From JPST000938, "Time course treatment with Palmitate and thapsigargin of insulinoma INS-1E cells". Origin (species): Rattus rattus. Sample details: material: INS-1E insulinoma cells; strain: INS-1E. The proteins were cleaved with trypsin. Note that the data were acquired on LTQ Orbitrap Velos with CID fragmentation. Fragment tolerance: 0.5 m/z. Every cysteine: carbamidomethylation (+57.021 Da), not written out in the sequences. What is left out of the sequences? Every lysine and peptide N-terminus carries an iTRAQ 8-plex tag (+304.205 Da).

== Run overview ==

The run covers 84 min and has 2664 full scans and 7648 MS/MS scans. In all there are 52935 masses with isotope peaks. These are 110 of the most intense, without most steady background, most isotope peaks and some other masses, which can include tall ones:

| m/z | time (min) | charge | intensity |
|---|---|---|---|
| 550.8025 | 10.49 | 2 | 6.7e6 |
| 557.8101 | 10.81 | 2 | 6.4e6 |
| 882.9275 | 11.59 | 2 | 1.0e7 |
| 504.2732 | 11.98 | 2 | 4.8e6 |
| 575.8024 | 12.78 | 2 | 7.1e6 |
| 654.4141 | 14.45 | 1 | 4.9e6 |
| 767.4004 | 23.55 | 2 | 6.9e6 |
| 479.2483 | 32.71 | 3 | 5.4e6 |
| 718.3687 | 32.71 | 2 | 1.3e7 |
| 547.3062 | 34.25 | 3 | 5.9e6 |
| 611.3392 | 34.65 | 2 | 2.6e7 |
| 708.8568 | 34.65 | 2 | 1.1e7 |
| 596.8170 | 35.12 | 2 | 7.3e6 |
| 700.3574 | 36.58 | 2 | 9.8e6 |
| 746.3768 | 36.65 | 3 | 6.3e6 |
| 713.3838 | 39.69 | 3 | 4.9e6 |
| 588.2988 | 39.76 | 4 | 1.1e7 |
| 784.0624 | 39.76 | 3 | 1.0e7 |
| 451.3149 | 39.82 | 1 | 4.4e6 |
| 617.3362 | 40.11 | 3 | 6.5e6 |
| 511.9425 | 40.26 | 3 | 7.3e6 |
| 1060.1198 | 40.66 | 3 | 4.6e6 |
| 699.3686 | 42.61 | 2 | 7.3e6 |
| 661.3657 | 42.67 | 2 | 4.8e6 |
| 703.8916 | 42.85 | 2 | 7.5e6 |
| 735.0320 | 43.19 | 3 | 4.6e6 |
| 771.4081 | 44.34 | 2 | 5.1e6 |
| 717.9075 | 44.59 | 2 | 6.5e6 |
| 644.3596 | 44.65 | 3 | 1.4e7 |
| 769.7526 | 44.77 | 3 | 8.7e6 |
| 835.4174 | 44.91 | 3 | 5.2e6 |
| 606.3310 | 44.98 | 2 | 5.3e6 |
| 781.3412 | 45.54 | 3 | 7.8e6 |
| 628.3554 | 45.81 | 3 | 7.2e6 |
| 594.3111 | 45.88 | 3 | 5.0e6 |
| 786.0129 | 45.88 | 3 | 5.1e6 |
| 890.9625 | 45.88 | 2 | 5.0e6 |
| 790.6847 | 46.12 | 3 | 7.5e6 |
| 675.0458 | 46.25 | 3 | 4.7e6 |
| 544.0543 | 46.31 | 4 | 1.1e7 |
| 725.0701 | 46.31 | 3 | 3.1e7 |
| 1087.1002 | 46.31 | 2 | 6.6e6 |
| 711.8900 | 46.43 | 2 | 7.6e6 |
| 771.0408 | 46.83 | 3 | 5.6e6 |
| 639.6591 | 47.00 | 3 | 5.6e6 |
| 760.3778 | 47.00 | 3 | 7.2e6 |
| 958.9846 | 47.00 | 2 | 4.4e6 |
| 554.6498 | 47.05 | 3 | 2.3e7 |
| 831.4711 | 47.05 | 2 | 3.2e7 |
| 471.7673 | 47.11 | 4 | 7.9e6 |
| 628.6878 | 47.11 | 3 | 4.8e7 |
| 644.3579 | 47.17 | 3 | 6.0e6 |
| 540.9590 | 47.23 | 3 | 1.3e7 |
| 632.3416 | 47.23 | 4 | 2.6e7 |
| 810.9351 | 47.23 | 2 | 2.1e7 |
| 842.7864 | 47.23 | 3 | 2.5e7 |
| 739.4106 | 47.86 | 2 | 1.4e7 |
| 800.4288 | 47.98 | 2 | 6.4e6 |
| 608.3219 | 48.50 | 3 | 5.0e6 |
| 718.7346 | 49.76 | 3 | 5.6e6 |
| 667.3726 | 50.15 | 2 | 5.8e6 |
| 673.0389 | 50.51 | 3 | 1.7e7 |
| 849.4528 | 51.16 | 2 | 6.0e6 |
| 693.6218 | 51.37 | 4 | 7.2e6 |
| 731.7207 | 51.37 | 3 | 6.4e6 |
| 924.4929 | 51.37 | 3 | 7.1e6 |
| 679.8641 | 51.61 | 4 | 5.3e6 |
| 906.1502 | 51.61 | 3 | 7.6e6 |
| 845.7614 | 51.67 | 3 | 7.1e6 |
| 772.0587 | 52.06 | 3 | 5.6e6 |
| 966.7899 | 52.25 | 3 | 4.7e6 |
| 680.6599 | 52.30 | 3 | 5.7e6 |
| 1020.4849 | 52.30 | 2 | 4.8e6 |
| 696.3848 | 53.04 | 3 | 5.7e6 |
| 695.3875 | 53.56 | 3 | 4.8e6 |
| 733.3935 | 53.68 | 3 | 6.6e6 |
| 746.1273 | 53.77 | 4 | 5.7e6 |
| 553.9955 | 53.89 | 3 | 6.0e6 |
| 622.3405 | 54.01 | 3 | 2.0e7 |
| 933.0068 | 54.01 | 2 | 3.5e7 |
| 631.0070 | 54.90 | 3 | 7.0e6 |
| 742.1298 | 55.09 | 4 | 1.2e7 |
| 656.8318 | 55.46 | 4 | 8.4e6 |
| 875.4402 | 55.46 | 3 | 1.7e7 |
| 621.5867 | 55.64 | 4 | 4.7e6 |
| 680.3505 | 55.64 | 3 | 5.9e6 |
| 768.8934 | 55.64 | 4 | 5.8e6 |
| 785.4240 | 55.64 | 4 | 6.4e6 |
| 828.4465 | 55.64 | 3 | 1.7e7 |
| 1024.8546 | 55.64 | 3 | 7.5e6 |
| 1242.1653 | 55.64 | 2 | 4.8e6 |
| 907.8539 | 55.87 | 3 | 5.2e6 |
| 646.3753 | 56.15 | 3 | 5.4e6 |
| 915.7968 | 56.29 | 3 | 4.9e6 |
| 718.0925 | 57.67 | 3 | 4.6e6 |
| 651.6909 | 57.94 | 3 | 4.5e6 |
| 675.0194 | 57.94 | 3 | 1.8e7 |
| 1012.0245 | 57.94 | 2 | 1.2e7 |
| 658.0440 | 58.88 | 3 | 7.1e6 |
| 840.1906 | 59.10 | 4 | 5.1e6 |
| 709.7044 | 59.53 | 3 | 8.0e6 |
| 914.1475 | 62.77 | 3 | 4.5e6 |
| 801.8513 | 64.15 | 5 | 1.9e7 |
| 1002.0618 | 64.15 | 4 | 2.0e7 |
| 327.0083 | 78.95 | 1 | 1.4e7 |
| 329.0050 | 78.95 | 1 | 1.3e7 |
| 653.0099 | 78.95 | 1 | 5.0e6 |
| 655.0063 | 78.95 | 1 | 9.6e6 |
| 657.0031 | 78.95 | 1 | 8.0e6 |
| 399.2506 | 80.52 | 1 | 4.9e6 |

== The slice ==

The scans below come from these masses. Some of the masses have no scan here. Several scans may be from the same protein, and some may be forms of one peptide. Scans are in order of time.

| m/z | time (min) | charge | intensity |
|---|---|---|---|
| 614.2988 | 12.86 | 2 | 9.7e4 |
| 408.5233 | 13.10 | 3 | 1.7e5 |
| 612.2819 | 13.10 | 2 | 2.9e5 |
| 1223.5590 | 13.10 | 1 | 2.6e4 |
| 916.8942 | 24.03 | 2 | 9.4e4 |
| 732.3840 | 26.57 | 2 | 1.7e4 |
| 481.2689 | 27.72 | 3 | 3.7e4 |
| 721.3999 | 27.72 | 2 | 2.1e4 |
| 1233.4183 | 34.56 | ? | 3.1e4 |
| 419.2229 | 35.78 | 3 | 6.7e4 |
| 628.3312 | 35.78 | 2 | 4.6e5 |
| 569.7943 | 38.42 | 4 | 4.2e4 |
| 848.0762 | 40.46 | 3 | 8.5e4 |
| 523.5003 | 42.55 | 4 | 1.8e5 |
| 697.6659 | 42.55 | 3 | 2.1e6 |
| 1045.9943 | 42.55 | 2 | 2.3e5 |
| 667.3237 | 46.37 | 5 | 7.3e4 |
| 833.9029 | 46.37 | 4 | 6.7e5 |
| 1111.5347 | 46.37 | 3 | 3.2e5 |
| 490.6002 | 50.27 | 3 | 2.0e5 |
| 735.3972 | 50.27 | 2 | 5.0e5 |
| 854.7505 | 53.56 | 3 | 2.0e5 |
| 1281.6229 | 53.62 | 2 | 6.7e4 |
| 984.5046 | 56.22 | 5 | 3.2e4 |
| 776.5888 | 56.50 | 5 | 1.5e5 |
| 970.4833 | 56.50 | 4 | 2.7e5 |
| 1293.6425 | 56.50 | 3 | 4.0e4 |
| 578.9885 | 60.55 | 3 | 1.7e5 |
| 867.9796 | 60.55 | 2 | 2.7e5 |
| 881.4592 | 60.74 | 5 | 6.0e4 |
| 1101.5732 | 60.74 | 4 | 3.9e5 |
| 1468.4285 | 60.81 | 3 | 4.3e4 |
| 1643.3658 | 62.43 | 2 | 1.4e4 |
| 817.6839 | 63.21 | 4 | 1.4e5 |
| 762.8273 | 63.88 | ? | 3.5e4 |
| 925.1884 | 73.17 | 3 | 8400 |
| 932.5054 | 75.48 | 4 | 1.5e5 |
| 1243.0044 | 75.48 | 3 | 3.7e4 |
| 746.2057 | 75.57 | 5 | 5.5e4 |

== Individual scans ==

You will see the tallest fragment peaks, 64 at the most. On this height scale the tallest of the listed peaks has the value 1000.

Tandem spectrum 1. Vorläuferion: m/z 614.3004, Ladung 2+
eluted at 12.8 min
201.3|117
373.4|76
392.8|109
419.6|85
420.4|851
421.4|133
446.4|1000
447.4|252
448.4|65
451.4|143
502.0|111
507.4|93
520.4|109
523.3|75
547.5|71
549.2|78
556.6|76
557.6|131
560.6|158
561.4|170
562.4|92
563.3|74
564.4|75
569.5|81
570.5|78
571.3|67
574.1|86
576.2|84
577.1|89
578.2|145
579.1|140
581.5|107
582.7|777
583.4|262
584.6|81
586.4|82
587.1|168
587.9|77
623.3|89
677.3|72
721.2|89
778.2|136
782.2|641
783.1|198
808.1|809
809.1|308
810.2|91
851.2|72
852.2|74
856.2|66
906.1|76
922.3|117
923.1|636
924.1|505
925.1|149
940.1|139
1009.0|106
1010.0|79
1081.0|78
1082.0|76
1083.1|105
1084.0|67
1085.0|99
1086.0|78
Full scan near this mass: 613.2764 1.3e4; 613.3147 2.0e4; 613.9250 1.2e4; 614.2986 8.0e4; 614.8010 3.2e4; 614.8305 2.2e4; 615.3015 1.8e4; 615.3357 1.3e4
Peak identities: y4 446.4, y5 +D 561.4, y6 +C 721.2, y7 +S 808.1, b1 +D 420.4, b2 +S 507.4, b4 +CD 782.2, b5-H2O 851.2, b6-H2O 922.3, b1+i 421.4, y4+i 447.4, b4+i 783.1, y7+i 809.1
Ranked matches:
- DSCDSALR (high)
From: F-actin-capping protein subunit alpha-1 (Capza1, B2GUZ5, Rattus norvegicus)

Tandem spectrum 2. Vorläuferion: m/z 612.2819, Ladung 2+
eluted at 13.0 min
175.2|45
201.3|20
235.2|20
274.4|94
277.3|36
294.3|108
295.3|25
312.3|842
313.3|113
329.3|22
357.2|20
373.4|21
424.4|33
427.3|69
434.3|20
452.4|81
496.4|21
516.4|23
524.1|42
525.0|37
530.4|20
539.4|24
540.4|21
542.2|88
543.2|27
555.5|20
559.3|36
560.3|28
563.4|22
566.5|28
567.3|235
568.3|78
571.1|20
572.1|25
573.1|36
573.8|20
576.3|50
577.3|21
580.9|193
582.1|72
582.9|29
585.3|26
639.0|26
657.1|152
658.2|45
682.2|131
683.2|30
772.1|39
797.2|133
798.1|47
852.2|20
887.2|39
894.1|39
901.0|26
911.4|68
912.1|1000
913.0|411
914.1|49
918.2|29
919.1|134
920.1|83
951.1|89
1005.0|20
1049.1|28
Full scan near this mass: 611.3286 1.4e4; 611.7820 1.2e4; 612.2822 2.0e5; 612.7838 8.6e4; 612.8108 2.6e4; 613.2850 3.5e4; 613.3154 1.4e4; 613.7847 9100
Peak identities: y1 +R 175.2, y2 +H 312.3, y3 +D 427.3, y4 +D 542.2, y5 +D 657.1, b1 +F 452.4, b2 +D 567.3, b3 +D 682.2, b4 +D 797.2, b5 +D 912.1, a1 424.4, a2 539.4, y4+i 543.2, b2+i 568.3, y5+i 658.2, b3+i 683.2, b4+i 798.1, b5+i 913.0
Ranked matches:
- FDDDDHR (high)
From: Lupus La protein homolog (Ssb, P38656, Rattus norvegicus)

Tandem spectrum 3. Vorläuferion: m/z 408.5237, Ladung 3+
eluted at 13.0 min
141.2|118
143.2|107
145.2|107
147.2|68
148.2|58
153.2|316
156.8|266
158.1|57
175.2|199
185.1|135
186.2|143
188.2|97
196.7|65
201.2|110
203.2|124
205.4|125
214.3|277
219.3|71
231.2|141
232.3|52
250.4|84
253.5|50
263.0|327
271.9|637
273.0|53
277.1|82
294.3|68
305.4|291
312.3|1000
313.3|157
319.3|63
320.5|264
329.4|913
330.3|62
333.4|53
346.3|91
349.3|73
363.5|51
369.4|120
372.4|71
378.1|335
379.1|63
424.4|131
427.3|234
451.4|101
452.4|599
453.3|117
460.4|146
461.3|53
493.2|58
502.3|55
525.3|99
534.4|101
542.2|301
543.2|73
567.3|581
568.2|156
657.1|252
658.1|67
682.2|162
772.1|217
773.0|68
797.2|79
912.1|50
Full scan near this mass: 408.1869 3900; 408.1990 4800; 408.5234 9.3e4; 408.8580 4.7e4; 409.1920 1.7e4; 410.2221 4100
The same neutral mass as scan 2, in a different charge state and at about the same time. Shared peaks include scan 2's b2, b3, b4, y1, y2, y3, y4 and y5.
Peak identities: y1 +R 175.2, y2 +H 312.3, y2²⁺ 156.8, y3 +D 427.3, y4 +D 542.2, y4²⁺ 271.9, y5 +D 657.1, y5²⁺ 329.4, y6 +D 772.1, b1 +F 452.4, b2 +D 567.3, b3 +D 682.2, b4 +D 797.2, b6²⁺ +DH 525.3, y1-NH3 158.1, a1 424.4, b1+i 453.3, y4+i 543.2, b2+i 568.2, y5+i 658.1, y6+i 773.0
Ranked matches:
- FDDDDHR (high)
From: Lupus La protein homolog (Ssb, P38656, Rattus norvegicus)

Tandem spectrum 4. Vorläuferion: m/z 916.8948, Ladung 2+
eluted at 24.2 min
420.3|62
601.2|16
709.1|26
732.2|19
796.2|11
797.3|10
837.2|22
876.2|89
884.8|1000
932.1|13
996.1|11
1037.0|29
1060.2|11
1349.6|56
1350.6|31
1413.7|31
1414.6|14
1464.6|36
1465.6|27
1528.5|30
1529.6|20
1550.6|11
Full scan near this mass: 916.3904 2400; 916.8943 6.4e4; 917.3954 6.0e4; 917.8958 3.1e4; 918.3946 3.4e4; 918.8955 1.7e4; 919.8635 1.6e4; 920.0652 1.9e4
Peak identities: b1 +D 420.3, b3 +CE 709.1, b4 +Q 837.2, b6 +AE 1037.0
Ranked matches:
- DCEQAENW[+31.9898]M[+15.9949]AAR (very low)
From: Spectrin alpha chain, non-erythrocytic 1 (Sptan1, P16086, Rattus norvegicus), if the peptide is right

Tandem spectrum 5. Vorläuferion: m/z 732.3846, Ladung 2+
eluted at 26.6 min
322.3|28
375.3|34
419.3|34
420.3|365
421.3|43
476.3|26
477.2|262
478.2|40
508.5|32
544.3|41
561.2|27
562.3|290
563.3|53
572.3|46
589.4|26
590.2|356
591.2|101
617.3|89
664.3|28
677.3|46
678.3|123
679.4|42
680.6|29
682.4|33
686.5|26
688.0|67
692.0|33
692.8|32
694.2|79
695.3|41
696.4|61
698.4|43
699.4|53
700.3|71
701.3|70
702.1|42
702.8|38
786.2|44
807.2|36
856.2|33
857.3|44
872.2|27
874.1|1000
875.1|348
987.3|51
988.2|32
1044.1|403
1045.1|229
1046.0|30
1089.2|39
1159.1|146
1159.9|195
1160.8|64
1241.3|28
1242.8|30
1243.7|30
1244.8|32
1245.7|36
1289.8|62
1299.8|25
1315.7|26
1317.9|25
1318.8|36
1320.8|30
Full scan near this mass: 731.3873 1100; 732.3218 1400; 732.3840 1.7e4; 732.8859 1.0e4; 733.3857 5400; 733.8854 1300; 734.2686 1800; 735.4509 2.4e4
Peak identities: y3 +AER 375.3, y6 +SSE 678.3, y8 +PV 874.1, y10 +GI 1044.1, b1 +D 420.3, b2 +G 477.2, b3 +I 590.2, b10 1289.8, y8-NH3 857.3, b3-H2O 572.3, a3 562.3, b1+i 421.3, b2+i 478.2, y6+i 679.4, y8+i 875.1, y10+i 1045.1
Ranked matches:
- DGIPVSSEAER (high)
From: Endoplasmic reticulum-Golgi intermediate compartment protein (Ergic3, D3ZU83, Rattus norvegicus)

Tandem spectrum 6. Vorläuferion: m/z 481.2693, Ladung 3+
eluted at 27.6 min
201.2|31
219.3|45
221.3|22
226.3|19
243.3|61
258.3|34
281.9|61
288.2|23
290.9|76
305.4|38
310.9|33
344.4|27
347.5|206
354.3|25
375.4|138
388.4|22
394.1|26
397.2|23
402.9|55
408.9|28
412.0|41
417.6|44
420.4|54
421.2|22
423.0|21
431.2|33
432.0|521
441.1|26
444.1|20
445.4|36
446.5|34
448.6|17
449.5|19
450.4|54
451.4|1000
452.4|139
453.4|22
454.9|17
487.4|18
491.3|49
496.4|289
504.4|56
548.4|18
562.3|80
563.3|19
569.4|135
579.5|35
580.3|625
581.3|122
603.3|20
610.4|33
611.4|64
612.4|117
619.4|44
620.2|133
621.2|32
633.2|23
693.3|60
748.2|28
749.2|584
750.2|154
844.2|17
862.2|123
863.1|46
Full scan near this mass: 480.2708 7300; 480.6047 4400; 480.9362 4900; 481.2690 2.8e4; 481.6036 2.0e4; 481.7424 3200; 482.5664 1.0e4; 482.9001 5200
Peak identities: y1 +K 451.4, y2 +E 580.3, y3 +L 693.3, y3²⁺ 347.5, b2 +DA 491.3, b3 +E 620.2, b4 +E 749.2, b4²⁺ 375.4, b5 +L 862.2, b5²⁺ 432.0, b6²⁺ +E 496.4, y2-H2O 562.3, y1+i 452.4, y2-H2O+i 563.3, y2+i 581.3, b3+i 621.2, b4+i 750.2, b5+i 863.1
Ranked matches:
- DAEELEK (high)
From: Spectrin alpha chain, non-erythrocytic 1 (Sptan1, P16086, Rattus norvegicus)

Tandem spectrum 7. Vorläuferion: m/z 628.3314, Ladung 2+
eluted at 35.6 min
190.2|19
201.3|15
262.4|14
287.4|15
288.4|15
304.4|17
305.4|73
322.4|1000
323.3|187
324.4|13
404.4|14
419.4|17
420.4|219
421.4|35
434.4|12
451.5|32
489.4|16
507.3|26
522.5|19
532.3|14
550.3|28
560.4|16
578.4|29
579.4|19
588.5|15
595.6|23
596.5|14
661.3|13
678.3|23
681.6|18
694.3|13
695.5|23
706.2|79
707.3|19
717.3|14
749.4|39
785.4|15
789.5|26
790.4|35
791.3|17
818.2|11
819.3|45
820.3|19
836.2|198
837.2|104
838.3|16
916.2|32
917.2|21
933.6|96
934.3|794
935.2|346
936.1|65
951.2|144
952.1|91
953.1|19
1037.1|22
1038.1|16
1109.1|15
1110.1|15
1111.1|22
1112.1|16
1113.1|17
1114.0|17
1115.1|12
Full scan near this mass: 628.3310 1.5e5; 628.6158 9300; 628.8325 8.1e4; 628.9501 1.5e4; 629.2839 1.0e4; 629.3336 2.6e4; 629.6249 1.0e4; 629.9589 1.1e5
Peak identities: y2 +FR 322.4, y5 +QLD 678.3, y6 +A 749.4, y7 +S 836.2, b1 +D 420.4, b2 +S 507.3, b3 +A 578.4, b4 +Q 706.2, b6 +LD 934.3, b1+i 421.4, b4+i 707.3, y7+i 837.2, b6+i 935.2
Ranked matches:
- DSAQLDFR (high)
From: RNA binding motif protein 6 (Rbm6, A0A8I6A326, Rattus norvegicus)

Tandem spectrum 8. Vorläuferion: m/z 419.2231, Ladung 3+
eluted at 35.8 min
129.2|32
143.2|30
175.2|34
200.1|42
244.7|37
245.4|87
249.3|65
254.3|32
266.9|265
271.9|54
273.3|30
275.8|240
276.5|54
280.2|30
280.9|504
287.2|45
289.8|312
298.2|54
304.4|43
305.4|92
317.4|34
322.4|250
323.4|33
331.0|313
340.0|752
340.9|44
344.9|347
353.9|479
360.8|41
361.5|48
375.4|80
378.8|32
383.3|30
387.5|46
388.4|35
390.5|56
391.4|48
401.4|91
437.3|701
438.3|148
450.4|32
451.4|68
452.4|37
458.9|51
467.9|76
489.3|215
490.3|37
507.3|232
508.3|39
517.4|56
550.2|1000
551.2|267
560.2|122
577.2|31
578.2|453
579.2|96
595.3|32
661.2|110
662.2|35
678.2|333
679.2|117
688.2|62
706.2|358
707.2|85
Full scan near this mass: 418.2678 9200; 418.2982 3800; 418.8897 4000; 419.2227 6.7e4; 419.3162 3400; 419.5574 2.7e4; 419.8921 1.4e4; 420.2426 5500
Same neutral mass as scan 7, at another charge and at about the same time. Recurring here: that scan's b2, b3, b4, y2 and y5.
Peak identities: y1 +R 175.2, y2 +F 322.4, y3 +D 437.3, y4²⁺ +L 275.8, y5 +Q 678.2, y5²⁺ 340.0, b2 +DS 507.3, b3 +A 578.2, b4 +Q 706.2, b4²⁺ 353.9, y5-NH3 661.2, b2-H2O 489.3, b3-H2O 560.2, b4-H2O²⁺ 344.9, b5-H2O²⁺ 401.4, y4 or a3 550.2, y3+i 438.3, b2-H2O+i 490.3, b2+i 508.3, b3+i 579.2, y5-NH3+i 662.2, y5+i 679.2, b4+i 707.2
Ranked matches:
- DSAQLDFR (high)
From: RNA binding motif protein 6 (Rbm6, A0A8I6A326, Rattus norvegicus)

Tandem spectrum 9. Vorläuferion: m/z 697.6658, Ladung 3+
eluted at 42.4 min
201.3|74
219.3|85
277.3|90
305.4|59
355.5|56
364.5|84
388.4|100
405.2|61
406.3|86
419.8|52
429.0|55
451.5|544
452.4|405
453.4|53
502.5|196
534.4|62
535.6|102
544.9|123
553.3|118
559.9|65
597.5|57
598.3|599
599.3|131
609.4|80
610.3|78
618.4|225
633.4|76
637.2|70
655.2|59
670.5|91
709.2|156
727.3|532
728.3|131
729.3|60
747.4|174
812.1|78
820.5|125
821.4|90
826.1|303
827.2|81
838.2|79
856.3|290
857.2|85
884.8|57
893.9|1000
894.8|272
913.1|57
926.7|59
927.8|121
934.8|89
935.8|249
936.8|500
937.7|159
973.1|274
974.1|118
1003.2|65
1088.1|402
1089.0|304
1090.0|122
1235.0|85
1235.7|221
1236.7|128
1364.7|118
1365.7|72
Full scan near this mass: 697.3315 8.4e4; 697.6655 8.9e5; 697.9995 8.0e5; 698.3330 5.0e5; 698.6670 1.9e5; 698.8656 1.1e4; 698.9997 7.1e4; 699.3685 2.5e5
Peak identities: y1 +K 451.5, y2 +M[+15.9949] 598.3, y3 +E 727.3, y4 +E 856.3, y4²⁺ 429.0, y5²⁺ +F 502.5, y6²⁺ +D 559.9, y7²⁺ +F 633.4, y11²⁺ 820.5, b2 +M[+15.9949]T 553.3, b2²⁺ 277.3, b5 +GSE 826.1, b7²⁺ +FD 544.9, b8²⁺ +F 618.4, b10²⁺ +EE 747.4, y3-H2O 709.2, y4-H2O 838.2, b7-H2O²⁺ 535.6, b8-H2O²⁺ 609.4, y2+i 599.3, y3+i 728.3, b5+i 827.2, y4+i 857.2
Ranked matches:
- M[+15.9949]TGSEFDFEEM[+15.9949]K (high)
From: Rab GDP dissociation inhibitor beta (Gdi2, P50399, Rattus norvegicus)

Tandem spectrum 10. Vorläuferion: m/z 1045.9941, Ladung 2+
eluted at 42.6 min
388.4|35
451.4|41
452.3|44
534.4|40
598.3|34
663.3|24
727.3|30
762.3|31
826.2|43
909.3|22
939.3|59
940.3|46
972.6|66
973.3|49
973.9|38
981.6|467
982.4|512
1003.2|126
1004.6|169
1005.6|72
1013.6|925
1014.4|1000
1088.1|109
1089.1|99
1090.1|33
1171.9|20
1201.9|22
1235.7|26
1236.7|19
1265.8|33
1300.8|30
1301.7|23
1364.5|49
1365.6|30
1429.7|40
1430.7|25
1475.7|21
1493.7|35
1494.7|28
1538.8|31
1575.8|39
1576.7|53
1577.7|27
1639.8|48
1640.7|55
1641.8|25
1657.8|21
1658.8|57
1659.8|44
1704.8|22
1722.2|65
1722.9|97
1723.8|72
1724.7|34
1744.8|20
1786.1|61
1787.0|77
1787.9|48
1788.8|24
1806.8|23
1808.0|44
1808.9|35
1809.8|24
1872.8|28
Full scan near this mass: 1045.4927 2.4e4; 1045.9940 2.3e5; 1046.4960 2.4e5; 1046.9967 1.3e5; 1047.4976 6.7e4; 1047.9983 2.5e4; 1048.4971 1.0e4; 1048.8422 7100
The same neutral mass as scan 9, in a different charge state and at about the same time. Shared peaks include scan 9's b5, y1, y2 and y3.
Peak identities: y1 +K 451.4, y2 +M[+15.9949] 598.3, y3 +E 727.3, y5 +FE 1003.2, y10 1538.8, y11 +T 1639.8, b1 +M[+15.9949] 452.3, b5 826.2, b6 +F 973.3, b7 +D 1088.1, b9 +FE 1364.5, b10 +E 1493.7, b11 +M[+15.9949] 1640.7, b10-H2O 1475.7, b9+i 1365.6, b10+i 1494.7, b11+i 1641.8
Ranked matches:
- M[+15.9949]TGSEFDFEEM[+15.9949]K (fairly high)
From: Rab GDP dissociation inhibitor beta (Gdi2, P50399, Rattus norvegicus)

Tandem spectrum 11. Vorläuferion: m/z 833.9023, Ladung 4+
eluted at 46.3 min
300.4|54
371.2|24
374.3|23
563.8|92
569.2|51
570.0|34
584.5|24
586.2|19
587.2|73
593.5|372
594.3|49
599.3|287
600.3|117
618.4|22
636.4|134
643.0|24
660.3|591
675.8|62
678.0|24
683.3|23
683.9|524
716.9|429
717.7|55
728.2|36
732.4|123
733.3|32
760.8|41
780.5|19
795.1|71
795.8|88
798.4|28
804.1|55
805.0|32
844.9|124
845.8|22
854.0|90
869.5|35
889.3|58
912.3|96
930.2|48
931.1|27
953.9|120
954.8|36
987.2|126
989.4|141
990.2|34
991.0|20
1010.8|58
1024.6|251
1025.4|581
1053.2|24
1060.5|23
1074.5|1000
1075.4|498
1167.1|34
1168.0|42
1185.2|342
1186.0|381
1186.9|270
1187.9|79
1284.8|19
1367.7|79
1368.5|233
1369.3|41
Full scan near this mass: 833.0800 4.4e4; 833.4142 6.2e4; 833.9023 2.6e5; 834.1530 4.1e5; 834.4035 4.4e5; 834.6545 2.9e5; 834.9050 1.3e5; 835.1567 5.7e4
Peak identities: y3 +AQR 374.3, y6 +PGA 599.3, y7 +E 728.2, y12 1185.2, y12²⁺ 593.5, y13²⁺ +V 643.0, b8²⁺ 618.4, b9²⁺ +D 675.8, b10²⁺ +L 732.4, b11²⁺ +G 760.8, b13²⁺ +SV 854.0, b15²⁺ +AE 953.9, b17²⁺ +AA 1025.4, b18²⁺ +V 1074.5, b24²⁺ 1367.7, y8-NH3 798.4, y9-H2O 912.3, b13-H2O²⁺ 844.9, b16²⁺ or b6-NH3 989.4, y6+i 600.3
Ranked matches:
- SHFQSDTQDLGSVAEAAVPSADSEPGAAQR (high)
From: Ribosomal RNA processing 1B (Rrp1b, A0ABK0LB97, Rattus norvegicus)

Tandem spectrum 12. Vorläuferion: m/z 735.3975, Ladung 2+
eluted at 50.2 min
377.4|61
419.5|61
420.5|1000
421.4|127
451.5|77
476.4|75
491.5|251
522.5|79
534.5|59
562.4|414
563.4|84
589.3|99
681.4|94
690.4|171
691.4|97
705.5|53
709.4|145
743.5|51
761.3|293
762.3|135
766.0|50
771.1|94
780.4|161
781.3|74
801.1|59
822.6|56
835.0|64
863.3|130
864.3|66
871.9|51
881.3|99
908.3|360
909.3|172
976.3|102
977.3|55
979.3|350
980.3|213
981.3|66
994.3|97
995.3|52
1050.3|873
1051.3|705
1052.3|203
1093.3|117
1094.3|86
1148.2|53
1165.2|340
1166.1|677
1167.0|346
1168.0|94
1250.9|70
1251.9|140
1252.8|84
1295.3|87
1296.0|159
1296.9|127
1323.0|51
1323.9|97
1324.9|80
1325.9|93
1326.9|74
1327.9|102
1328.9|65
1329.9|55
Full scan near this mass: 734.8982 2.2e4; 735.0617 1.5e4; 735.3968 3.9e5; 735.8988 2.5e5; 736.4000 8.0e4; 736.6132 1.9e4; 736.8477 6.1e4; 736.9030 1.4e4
Peak identities: y3 +SDR 377.4, y4 +V 476.4, y5 +L 589.3, y6 +T 690.4, y7 +A 761.3, y8 +F 908.3, y9 +A 979.3, y10 +A 1050.3, b1 +D 420.5, b2 +A 491.5, b3 +A 562.4, b4 +F 709.4, b5 +A 780.4, b6 +T 881.3, b7 +L 994.3, y7-H2O 743.5, b6-H2O 863.3, a3 534.5, a4 681.4, b1+i 421.4, b3+i 563.4, b5+i 781.3, b6-H2O+i 864.3, y8+i 909.3, y9+i 980.3, b7+i 995.3, y10+i 1051.3
Ranked matches:
- DAAFATLVSDR (high)
From: Nuclear pore complex protein Nup85 (Nup85, Q4QQS8, Rattus norvegicus)

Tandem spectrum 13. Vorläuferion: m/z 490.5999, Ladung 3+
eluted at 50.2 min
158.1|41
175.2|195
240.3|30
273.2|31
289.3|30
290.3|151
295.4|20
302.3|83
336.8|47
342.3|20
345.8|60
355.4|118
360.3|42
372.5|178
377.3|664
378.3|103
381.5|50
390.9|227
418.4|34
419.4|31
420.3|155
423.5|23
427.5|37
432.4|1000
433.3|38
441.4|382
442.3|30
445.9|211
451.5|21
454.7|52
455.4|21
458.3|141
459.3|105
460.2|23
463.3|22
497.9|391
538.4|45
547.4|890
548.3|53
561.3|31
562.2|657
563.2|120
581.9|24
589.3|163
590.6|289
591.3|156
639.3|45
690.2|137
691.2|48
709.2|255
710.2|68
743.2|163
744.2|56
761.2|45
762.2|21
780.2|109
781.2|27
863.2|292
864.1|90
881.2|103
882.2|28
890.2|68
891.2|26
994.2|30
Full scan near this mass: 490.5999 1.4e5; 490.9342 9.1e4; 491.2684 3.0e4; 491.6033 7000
The same neutral mass as scan 12, at another charge and at about the same time. The peaks in common include scan 12's b3, b4, b5, b6, y3, y5, y6 and y7.
Peak identities: y1 +R 175.2, y2 +D 290.3, y3 +S 377.3, y5 +LV 589.3, y5²⁺ 295.4, y6 +T 690.2, y6²⁺ 345.8, y7 +A 761.2, y8²⁺ +F 454.7, b1 +D 420.3, b3 +AA 562.2, b4 +F 709.2, b5 +A 780.2, b5²⁺ 390.9, b6 +T 881.2, b6²⁺ 441.4, b7²⁺ +L 497.9, b8²⁺ +V 547.4, b9²⁺ +S 590.6, y1-NH3 158.1, y4-H2O 458.3, b6-H2O²⁺ 432.4, a2 463.3, y3+i 378.3, b3+i 563.2, b4+i 710.2, y7+i 762.2, b5+i 781.2, b6+i 882.2
Ranked matches:
- DAAFATLVSDR (high)
From: Nuclear pore complex protein Nup85 (Nup85, Q4QQS8, Rattus norvegicus)

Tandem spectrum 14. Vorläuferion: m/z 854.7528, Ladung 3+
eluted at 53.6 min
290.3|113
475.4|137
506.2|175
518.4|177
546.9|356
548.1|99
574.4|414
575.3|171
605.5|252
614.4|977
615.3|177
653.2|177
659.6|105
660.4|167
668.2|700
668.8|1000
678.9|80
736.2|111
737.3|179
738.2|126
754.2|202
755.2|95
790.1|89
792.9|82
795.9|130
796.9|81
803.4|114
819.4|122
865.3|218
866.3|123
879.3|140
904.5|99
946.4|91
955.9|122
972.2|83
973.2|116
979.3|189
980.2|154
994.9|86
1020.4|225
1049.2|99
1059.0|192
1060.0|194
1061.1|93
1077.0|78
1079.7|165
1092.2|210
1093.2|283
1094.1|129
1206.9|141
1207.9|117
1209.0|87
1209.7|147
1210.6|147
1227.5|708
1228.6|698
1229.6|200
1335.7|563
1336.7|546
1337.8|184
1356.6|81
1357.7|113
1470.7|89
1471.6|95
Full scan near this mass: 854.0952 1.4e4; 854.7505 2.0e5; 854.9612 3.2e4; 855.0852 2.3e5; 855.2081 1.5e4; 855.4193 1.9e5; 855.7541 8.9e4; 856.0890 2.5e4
Peak identities: y4 506.2, y5 +F 653.2, y6 +T 754.2, y7 +W[+31.9898] 972.2, y10 +PAS 1227.5, y10²⁺ 614.4, y11 +E 1356.6, y11²⁺ 678.9, y16²⁺ 994.9, b2 +GL 475.4, b3 +V 574.4, b4 +Y 737.3, b5 +Q 865.3, b6 +N 979.3, b7²⁺ +L 546.9, b9 +NE 1335.7, b9²⁺ 668.8, b12²⁺ +PAS 795.9, b14²⁺ +W[+31.9898]T 955.9, b16²⁺ +FT 1079.7, b14-H2O²⁺ 946.4, y6-H2O or y12²⁺ 736.2, b3+i 575.3, y6+i 755.2, b5+i 866.3, b9+i 1336.7
Ranked matches:
- GLVYQNLNEPASW[+31.9898]TFTDDR (fairly high)
From: A-kinase anchoring protein 9 (Akap9, A0A0G2K548, Rattus norvegicus)

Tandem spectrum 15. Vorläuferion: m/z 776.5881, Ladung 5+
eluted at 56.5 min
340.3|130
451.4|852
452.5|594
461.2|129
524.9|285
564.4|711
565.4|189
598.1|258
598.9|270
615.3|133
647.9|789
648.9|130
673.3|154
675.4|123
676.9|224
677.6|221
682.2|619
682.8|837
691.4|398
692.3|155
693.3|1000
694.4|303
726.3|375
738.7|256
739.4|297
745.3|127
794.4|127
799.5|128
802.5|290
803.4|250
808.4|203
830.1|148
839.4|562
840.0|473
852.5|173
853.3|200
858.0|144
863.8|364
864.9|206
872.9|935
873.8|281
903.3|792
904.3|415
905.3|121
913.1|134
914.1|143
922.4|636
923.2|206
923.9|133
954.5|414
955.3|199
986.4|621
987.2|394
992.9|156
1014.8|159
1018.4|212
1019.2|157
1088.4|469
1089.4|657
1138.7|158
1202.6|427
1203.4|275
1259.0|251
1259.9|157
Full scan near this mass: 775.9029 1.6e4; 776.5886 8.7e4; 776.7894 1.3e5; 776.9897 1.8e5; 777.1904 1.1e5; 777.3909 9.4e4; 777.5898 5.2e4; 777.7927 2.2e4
Peak identities: y1 +K 451.4, y2 +I 564.4, y3 +E 693.3, y5 +PI 903.3, y12²⁺ 852.5, y14²⁺ +GM[+15.9949] 954.5, y15²⁺ +Q 1018.4, b7²⁺ 524.9, b9²⁺ +FV 647.9, b10²⁺ +S 691.4, b12²⁺ +FS 808.4, b13²⁺ +E 872.9, b14²⁺ +V 922.4, b15²⁺ +Q 986.4, b16²⁺ +G 1014.8, b17²⁺ +M[+15.9949] 1088.4, b19²⁺ +VQ 1202.6, b20²⁺ +L 1259.0, y3-H2O 675.4, y2+i 565.4, y3+i 694.4, y5+i 904.3
Ranked matches:
- HGFETGDFVSFSEVQGM[+15.9949]VQLN[+0.9840]GCQPIEIK (medium)
- HGFETGDFVSFSEVQGM[+15.9949]VQ[+0.9840]LNGCQPIEIK (very low)
The fragments leave the site open.
From: Ubiquitin-like modifier-activating enzyme 1 (Uba1, Q5U300, Rattus norvegicus)

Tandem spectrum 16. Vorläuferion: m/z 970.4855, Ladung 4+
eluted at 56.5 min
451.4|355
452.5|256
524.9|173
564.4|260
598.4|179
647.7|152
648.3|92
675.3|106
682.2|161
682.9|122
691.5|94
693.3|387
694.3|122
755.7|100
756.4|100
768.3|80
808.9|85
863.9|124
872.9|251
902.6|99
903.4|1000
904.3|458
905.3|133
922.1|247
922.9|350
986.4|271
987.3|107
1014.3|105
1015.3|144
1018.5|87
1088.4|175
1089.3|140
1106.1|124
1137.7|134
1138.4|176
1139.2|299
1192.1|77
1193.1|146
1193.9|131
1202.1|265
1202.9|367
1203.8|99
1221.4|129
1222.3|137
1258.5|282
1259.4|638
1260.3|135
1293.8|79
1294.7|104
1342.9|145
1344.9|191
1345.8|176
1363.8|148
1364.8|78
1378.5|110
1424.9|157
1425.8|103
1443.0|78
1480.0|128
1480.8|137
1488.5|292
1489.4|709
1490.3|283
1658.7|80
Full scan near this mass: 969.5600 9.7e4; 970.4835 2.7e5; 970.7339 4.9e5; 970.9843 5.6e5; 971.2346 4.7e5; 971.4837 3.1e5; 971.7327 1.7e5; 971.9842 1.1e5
Peak identities: y1 +K 451.4, y2 +I 564.4, y3 +E 693.3, y5 +PI 903.4, y9 1363.8, y15²⁺ 1018.5, y21²⁺ 1342.9, b7²⁺ 524.9, b8²⁺ +F 598.4, b9 +V 1294.7, b9²⁺ 647.7, b10²⁺ +S 691.5, b13²⁺ +FSE 872.9, b14²⁺ +V 922.9, b15²⁺ +Q 986.4, b16²⁺ +G 1015.3, b17²⁺ +M[+15.9949] 1088.4, b18²⁺ +V 1138.4, b19²⁺ +Q 1202.1, b20²⁺ +L 1258.5, b22²⁺ +N[+0.9840]G 1344.9, b23²⁺ +C 1424.9, b24²⁺ +Q 1488.5, b27²⁺ +PIE 1658.7, y3-H2O 675.3, b19-H2O²⁺ 1193.1, y3+i 694.3, y5+i 904.3, y9+i 1364.8
Ranked matches:
- HGFETGDFVSFSEVQGM[+15.9949]VQLN[+0.9840]GCQPIEIK (high)
From: Ubiquitin-like modifier-activating enzyme 1 (Uba1, Q5U300, Rattus norvegicus)

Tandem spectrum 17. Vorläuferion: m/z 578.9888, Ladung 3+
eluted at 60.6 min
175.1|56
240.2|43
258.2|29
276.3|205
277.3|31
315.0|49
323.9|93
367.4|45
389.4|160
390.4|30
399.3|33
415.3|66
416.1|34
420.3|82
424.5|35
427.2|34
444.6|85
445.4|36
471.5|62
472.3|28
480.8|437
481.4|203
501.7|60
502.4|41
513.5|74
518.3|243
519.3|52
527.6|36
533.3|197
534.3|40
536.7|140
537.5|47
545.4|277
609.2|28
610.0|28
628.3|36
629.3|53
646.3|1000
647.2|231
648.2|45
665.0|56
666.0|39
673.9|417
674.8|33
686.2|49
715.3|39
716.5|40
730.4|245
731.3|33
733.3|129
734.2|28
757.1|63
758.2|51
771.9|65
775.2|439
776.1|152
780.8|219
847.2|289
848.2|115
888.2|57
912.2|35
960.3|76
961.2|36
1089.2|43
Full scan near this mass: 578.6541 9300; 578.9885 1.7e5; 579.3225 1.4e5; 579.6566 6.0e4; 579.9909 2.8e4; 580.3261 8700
Peak identities: y1 +R 175.1, y2 +T 276.3, y3 +I 389.4, y4 +E 518.3, y6 +EQ 775.2, y7²⁺ +L 444.6, y8²⁺ +N 501.7, b1 +D 420.3, b2 +L 533.3, b4 +LS 733.3, b5 +N 847.2, b6²⁺ +L 480.8, b9²⁺ +EQE 673.9, b10²⁺ +I 730.4, b11²⁺ +T 780.8, b4-H2O 715.3, y5²⁺ or b3²⁺ 323.9, y9²⁺ or b7²⁺ 545.4, y5 or b3 646.3, y3+i 390.4, y4+i 519.3, b2+i 534.3, b4+i 734.2, y6+i 776.1, b5+i 848.2
Ranked matches:
- DLLSNLEQEITR (high)
From: mRNA export factor GLE1 (Gle1, Q4KLN4, Rattus norvegicus)

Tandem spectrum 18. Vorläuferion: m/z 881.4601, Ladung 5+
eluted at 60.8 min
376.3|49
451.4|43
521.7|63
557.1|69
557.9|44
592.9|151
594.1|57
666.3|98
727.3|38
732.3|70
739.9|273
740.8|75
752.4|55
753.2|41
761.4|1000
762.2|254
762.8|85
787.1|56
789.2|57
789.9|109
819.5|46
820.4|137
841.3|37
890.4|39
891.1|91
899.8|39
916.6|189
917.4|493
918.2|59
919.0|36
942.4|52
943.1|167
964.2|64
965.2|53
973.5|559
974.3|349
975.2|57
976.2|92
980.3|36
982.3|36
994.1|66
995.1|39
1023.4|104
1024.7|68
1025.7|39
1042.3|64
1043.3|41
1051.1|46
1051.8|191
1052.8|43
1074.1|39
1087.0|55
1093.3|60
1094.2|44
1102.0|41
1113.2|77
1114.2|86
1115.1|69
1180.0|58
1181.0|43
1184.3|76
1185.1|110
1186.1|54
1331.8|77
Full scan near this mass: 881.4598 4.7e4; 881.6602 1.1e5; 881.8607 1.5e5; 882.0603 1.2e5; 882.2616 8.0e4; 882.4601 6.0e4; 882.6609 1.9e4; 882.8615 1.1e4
Peak identities: y13²⁺ 761.4, y16²⁺ +VPD 917.4, y17²⁺ +I 973.5, y20²⁺ +AGV 1087.0, b4 732.3, b9 1184.3, b9²⁺ 592.9, b10²⁺ +F 666.3, b11²⁺ +M[+15.9949] 739.9, b6 or y26³⁺ 943.1, y18²⁺ or b16²⁺ 1023.4, y19²⁺ or b17²⁺ 1051.8
Ranked matches:
- ALQDPNVAAFM[+15.9949]VEPIQGEAGVIVPDPGYLTGVRELCTR (fairly high)
From: Ornithine aminotransferase, mitochondrial (Oat, P04182, Rattus norvegicus)

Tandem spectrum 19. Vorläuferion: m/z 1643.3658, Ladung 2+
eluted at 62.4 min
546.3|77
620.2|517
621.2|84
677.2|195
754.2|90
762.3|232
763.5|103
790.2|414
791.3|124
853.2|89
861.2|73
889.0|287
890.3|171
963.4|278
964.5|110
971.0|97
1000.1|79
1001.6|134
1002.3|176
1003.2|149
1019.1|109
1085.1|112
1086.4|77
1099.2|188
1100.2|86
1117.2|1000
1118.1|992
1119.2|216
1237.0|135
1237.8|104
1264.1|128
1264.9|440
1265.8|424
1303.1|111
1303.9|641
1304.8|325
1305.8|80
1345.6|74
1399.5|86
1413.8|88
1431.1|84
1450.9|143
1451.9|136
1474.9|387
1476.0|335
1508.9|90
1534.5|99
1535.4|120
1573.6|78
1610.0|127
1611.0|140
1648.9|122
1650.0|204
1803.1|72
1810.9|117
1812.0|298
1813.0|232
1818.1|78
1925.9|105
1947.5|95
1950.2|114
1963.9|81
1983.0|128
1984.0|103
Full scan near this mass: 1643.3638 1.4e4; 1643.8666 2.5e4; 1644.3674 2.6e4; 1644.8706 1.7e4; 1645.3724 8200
Peak identities: y5 963.4, y11 1648.9, y12 +Y 1812.0, y15²⁺ +FPL 1085.1, b3 +AED 620.2, b4 +G 677.2, b5 +I 790.2, b7 +VL 1002.3, b8 +D 1117.2, b11 +FPL 1474.9, b15 1983.0, a5 762.3, a6 861.2, b20²⁺ or y8 1303.9, b3+i 621.2, b5+i 791.3, y5+i 964.5, b11+i 1476.0, y12+i 1813.0, b15+i 1984.0
Ranked matches:
- AEDGIVLDFPLYPTFPQDFHEVK (high)
From: Phenazine biosynthesis-like domain-containing protein (Pbld, Q68G31, Rattus norvegicus)

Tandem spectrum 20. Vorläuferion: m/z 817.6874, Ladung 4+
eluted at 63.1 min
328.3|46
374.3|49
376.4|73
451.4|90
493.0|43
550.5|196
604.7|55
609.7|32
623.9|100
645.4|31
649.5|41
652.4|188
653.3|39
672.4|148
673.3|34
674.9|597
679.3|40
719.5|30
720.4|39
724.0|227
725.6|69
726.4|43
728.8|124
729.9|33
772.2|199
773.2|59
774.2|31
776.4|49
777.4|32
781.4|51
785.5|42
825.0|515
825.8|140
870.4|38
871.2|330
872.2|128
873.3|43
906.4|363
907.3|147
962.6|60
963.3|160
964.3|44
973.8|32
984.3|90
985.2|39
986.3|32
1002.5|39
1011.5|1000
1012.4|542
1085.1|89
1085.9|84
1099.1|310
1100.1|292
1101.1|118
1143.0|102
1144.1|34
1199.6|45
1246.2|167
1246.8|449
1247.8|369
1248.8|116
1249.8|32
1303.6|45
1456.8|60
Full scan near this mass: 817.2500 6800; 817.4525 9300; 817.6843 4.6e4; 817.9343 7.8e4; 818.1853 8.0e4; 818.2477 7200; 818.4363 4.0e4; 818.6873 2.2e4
Compared with scan 19, this peptide measures about 18.00 Da lighter. The peaks in common include that scan's y5 and y15²⁺. Shifted by that mass: scan 19's b5 to 772.2, b7 to 984.3, b8 to 1099.1, b11 to 1456.8.
Peak identities: y1 +K 451.4, y3 +EV 679.3, y5 +FH 963.3, y8 +PQD 1303.6, y8²⁺ 652.4, y10²⁺ +TF 776.4, y11²⁺ +P 825.0, y12²⁺ +Y 906.4, y14²⁺ +PL 1011.5, y14³⁺ 674.9, y15²⁺ +F 1085.1, y16²⁺ +D 1143.0, b5 772.2, b6 +V 871.2, b7 +L 984.3, b8 +D 1099.1, b9 +F 1246.2, b9²⁺ 623.9, b10²⁺ +P 672.4, b11 +L 1456.8, b11²⁺ 728.8, y14-H2O²⁺ 1002.5, b15-H2O²⁺ 973.8, b5+i 773.2, b6+i 872.2, y5+i 964.3, b7+i 985.2
Ranked matches:
- AED[-18.0106]GIVLDFPLYPTFPQDFHEVK (medium)
- AE[-18.0106]DGIVLDFPLYPTFPQDFHEVK (very low)
The fragments leave the site open.
From: Phenazine biosynthesis-like domain-containing protein (Pbld, Q68G31, Rattus norvegicus)

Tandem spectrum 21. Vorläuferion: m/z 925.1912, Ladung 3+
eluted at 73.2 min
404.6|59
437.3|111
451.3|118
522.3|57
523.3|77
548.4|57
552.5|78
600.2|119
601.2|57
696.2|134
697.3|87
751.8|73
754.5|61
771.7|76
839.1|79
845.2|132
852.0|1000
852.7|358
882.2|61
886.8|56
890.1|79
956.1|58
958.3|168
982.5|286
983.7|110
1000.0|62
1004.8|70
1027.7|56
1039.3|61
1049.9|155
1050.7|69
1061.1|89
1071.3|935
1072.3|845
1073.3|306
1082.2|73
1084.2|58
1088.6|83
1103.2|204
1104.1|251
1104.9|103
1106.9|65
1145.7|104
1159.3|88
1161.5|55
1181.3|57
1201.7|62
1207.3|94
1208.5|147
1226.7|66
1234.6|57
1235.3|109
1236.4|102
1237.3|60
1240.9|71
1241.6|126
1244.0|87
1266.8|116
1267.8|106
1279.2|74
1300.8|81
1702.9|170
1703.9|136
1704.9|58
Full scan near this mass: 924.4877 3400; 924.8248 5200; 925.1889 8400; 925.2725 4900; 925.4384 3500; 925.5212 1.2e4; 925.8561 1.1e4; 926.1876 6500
Peak identities: y1 +K 451.3, y8 1266.8, b4 1049.9, y2-NH3 548.4, y8+i 1267.8
Ranked matches:
- PKSQSAEAVSELRSENK as its M+1 isotope (very low)
- DDFVLDSEYLVTLLVVVPK as its M+1 isotope (very low)
Another sequence also explains some of the peaks.

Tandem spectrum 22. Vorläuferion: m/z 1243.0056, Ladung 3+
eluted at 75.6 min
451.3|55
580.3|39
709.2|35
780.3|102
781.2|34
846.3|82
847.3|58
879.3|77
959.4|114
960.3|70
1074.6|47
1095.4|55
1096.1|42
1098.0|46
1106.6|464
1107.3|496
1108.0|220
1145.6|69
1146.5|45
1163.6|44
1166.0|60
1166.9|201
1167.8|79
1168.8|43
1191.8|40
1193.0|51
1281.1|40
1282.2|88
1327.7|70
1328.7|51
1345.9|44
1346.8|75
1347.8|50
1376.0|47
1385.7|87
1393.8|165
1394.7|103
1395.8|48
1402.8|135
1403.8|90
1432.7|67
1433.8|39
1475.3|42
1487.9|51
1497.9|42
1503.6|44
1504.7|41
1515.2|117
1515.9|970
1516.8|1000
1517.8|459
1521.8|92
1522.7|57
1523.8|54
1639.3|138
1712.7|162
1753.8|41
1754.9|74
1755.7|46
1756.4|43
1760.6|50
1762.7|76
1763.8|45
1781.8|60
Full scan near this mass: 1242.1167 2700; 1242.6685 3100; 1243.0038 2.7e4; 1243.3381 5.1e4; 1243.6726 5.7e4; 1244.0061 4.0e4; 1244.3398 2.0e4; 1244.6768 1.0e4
Peak identities: y1 +K 451.3, y2 +E 580.3, y3 +E 709.2, y4 +A 780.3, y5 +V 879.3, y10 1393.8, y12 +GA 1521.8, y14 +LM[+15.9949] 1781.8, y18²⁺ 1106.6, y20²⁺ +GI 1191.8, b5 846.3, b6 +I 959.4, b8 +GE 1145.6, b10 +SL 1345.9, b11 +G 1402.8, b12 +I 1515.9, b22²⁺ 1281.1, b29²⁺ 1639.3, b10-H2O 1327.7, b11-NH3 1385.7, b12-H2O 1497.9, a12 1487.9, y4+i 781.2, b5+i 847.3, b6+i 960.3, b8+i 1146.5, b10-H2O+i 1328.7, y10+i 1394.7, b11+i 1403.8, b12+i 1516.8, y12+i 1522.7
Ranked matches:
- LISEVIGESLGIPM[+15.9949]SVLM[+15.9949]GANIASEVAEEK (high)
From: Glycerol-3-phosphate dehydrogenase [NAD(+)], cytoplasmic (Gpd1, O35077, Rattus norvegicus)

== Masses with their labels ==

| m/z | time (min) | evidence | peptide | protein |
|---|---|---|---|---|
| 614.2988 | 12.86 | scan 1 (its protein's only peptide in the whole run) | DSCDSALR | Capza1 (rests on one peptide) |
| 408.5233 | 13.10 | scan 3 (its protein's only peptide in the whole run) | FDDDDHR | Ssb (rests on one peptide) |
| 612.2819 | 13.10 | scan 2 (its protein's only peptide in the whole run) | FDDDDHR | Ssb (rests on one peptide) |
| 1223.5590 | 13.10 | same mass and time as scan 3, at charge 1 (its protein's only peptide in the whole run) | FDDDDHR | Ssb (rests on one peptide) |
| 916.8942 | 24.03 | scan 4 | DCEQAENW[+31.9898]M[+15.9949]AAR (only a guess) | Sptan1, if the peptide is right |
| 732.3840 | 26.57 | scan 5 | DGIPVSSEAER | Ergic3 |
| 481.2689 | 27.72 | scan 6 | DAEELEK | Sptan1 |
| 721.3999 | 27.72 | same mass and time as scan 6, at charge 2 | DAEELEK | Sptan1 |
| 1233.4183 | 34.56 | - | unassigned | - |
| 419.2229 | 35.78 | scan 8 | DSAQLDFR | Rbm6 |
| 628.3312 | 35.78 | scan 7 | DSAQLDFR | Rbm6 |
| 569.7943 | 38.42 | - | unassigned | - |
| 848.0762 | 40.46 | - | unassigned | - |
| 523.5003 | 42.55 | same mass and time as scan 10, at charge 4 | M[+15.9949]TGSEFDFEEM[+15.9949]K | Gdi2 |
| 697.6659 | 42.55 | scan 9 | M[+15.9949]TGSEFDFEEM[+15.9949]K | Gdi2 |
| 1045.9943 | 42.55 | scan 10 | M[+15.9949]TGSEFDFEEM[+15.9949]K | Gdi2 |
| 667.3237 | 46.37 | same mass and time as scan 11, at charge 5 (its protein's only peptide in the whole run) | SHFQSDTQDLGSVAEAAVPSADSEPGAAQR | Rrp1b (rests on one peptide) |
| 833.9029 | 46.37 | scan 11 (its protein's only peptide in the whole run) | SHFQSDTQDLGSVAEAAVPSADSEPGAAQR | Rrp1b (rests on one peptide) |
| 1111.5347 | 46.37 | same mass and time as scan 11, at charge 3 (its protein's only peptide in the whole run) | SHFQSDTQDLGSVAEAAVPSADSEPGAAQR | Rrp1b (rests on one peptide) |
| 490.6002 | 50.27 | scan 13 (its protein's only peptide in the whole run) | DAAFATLVSDR | Nup85 (rests on one peptide) |
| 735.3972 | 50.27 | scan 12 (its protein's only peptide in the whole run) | DAAFATLVSDR | Nup85 (rests on one peptide) |
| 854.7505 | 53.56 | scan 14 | GLVYQNLNEPASW[+31.9898]TFTDDR | Akap9 |
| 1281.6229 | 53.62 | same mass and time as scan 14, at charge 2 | GLVYQNLNEPASW[+31.9898]TFTDDR | Akap9 |
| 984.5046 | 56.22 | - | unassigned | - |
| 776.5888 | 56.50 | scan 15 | HGFETGDFVSFSEVQGM[+15.9949]VQLN[+0.9840]GCQPIEIK (site uncertain) | Uba1 |
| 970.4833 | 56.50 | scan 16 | HGFETGDFVSFSEVQGM[+15.9949]VQLN[+0.9840]GCQPIEIK | Uba1 |
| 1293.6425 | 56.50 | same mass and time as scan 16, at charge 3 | HGFETGDFVSFSEVQGM[+15.9949]VQLN[+0.9840]GCQPIEIK | Uba1 |
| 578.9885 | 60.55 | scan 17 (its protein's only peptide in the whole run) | DLLSNLEQEITR | Gle1 (rests on one peptide) |
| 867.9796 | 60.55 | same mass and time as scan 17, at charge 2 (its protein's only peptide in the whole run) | DLLSNLEQEITR | Gle1 (rests on one peptide) |
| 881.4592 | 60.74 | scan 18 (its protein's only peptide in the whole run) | ALQDPNVAAFM[+15.9949]VEPIQGEAGVIVPDPGYLTGVRELCTR | Oat (rests on one peptide) |
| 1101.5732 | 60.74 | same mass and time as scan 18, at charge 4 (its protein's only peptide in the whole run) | ALQDPNVAAFM[+15.9949]VEPIQGEAGVIVPDPGYLTGVRELCTR | Oat (rests on one peptide) |
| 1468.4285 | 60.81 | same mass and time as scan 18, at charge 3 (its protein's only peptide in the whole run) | ALQDPNVAAFM[+15.9949]VEPIQGEAGVIVPDPGYLTGVRELCTR | Oat (rests on one peptide) |
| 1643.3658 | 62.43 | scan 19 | AEDGIVLDFPLYPTFPQDFHEVK | Pbld |
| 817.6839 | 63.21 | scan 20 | AED[-18.0106]GIVLDFPLYPTFPQDFHEVK (site uncertain) | Pbld |
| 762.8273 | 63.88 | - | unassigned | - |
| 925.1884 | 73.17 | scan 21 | PKSQSAEAVSELRSENK as its M+1 isotope (only a guess) | - |
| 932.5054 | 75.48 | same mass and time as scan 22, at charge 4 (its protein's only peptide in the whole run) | LISEVIGESLGIPM[+15.9949]SVLM[+15.9949]GANIASEVAEEK | Gpd1 (rests on one peptide) |
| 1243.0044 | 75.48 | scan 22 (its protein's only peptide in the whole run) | LISEVIGESLGIPM[+15.9949]SVLM[+15.9949]GANIASEVAEEK | Gpd1 (rests on one peptide) |
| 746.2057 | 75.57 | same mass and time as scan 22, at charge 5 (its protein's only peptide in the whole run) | LISEVIGESLGIPM[+15.9949]SVLM[+15.9949]GANIASEVAEEK | Gpd1 (rests on one peptide) |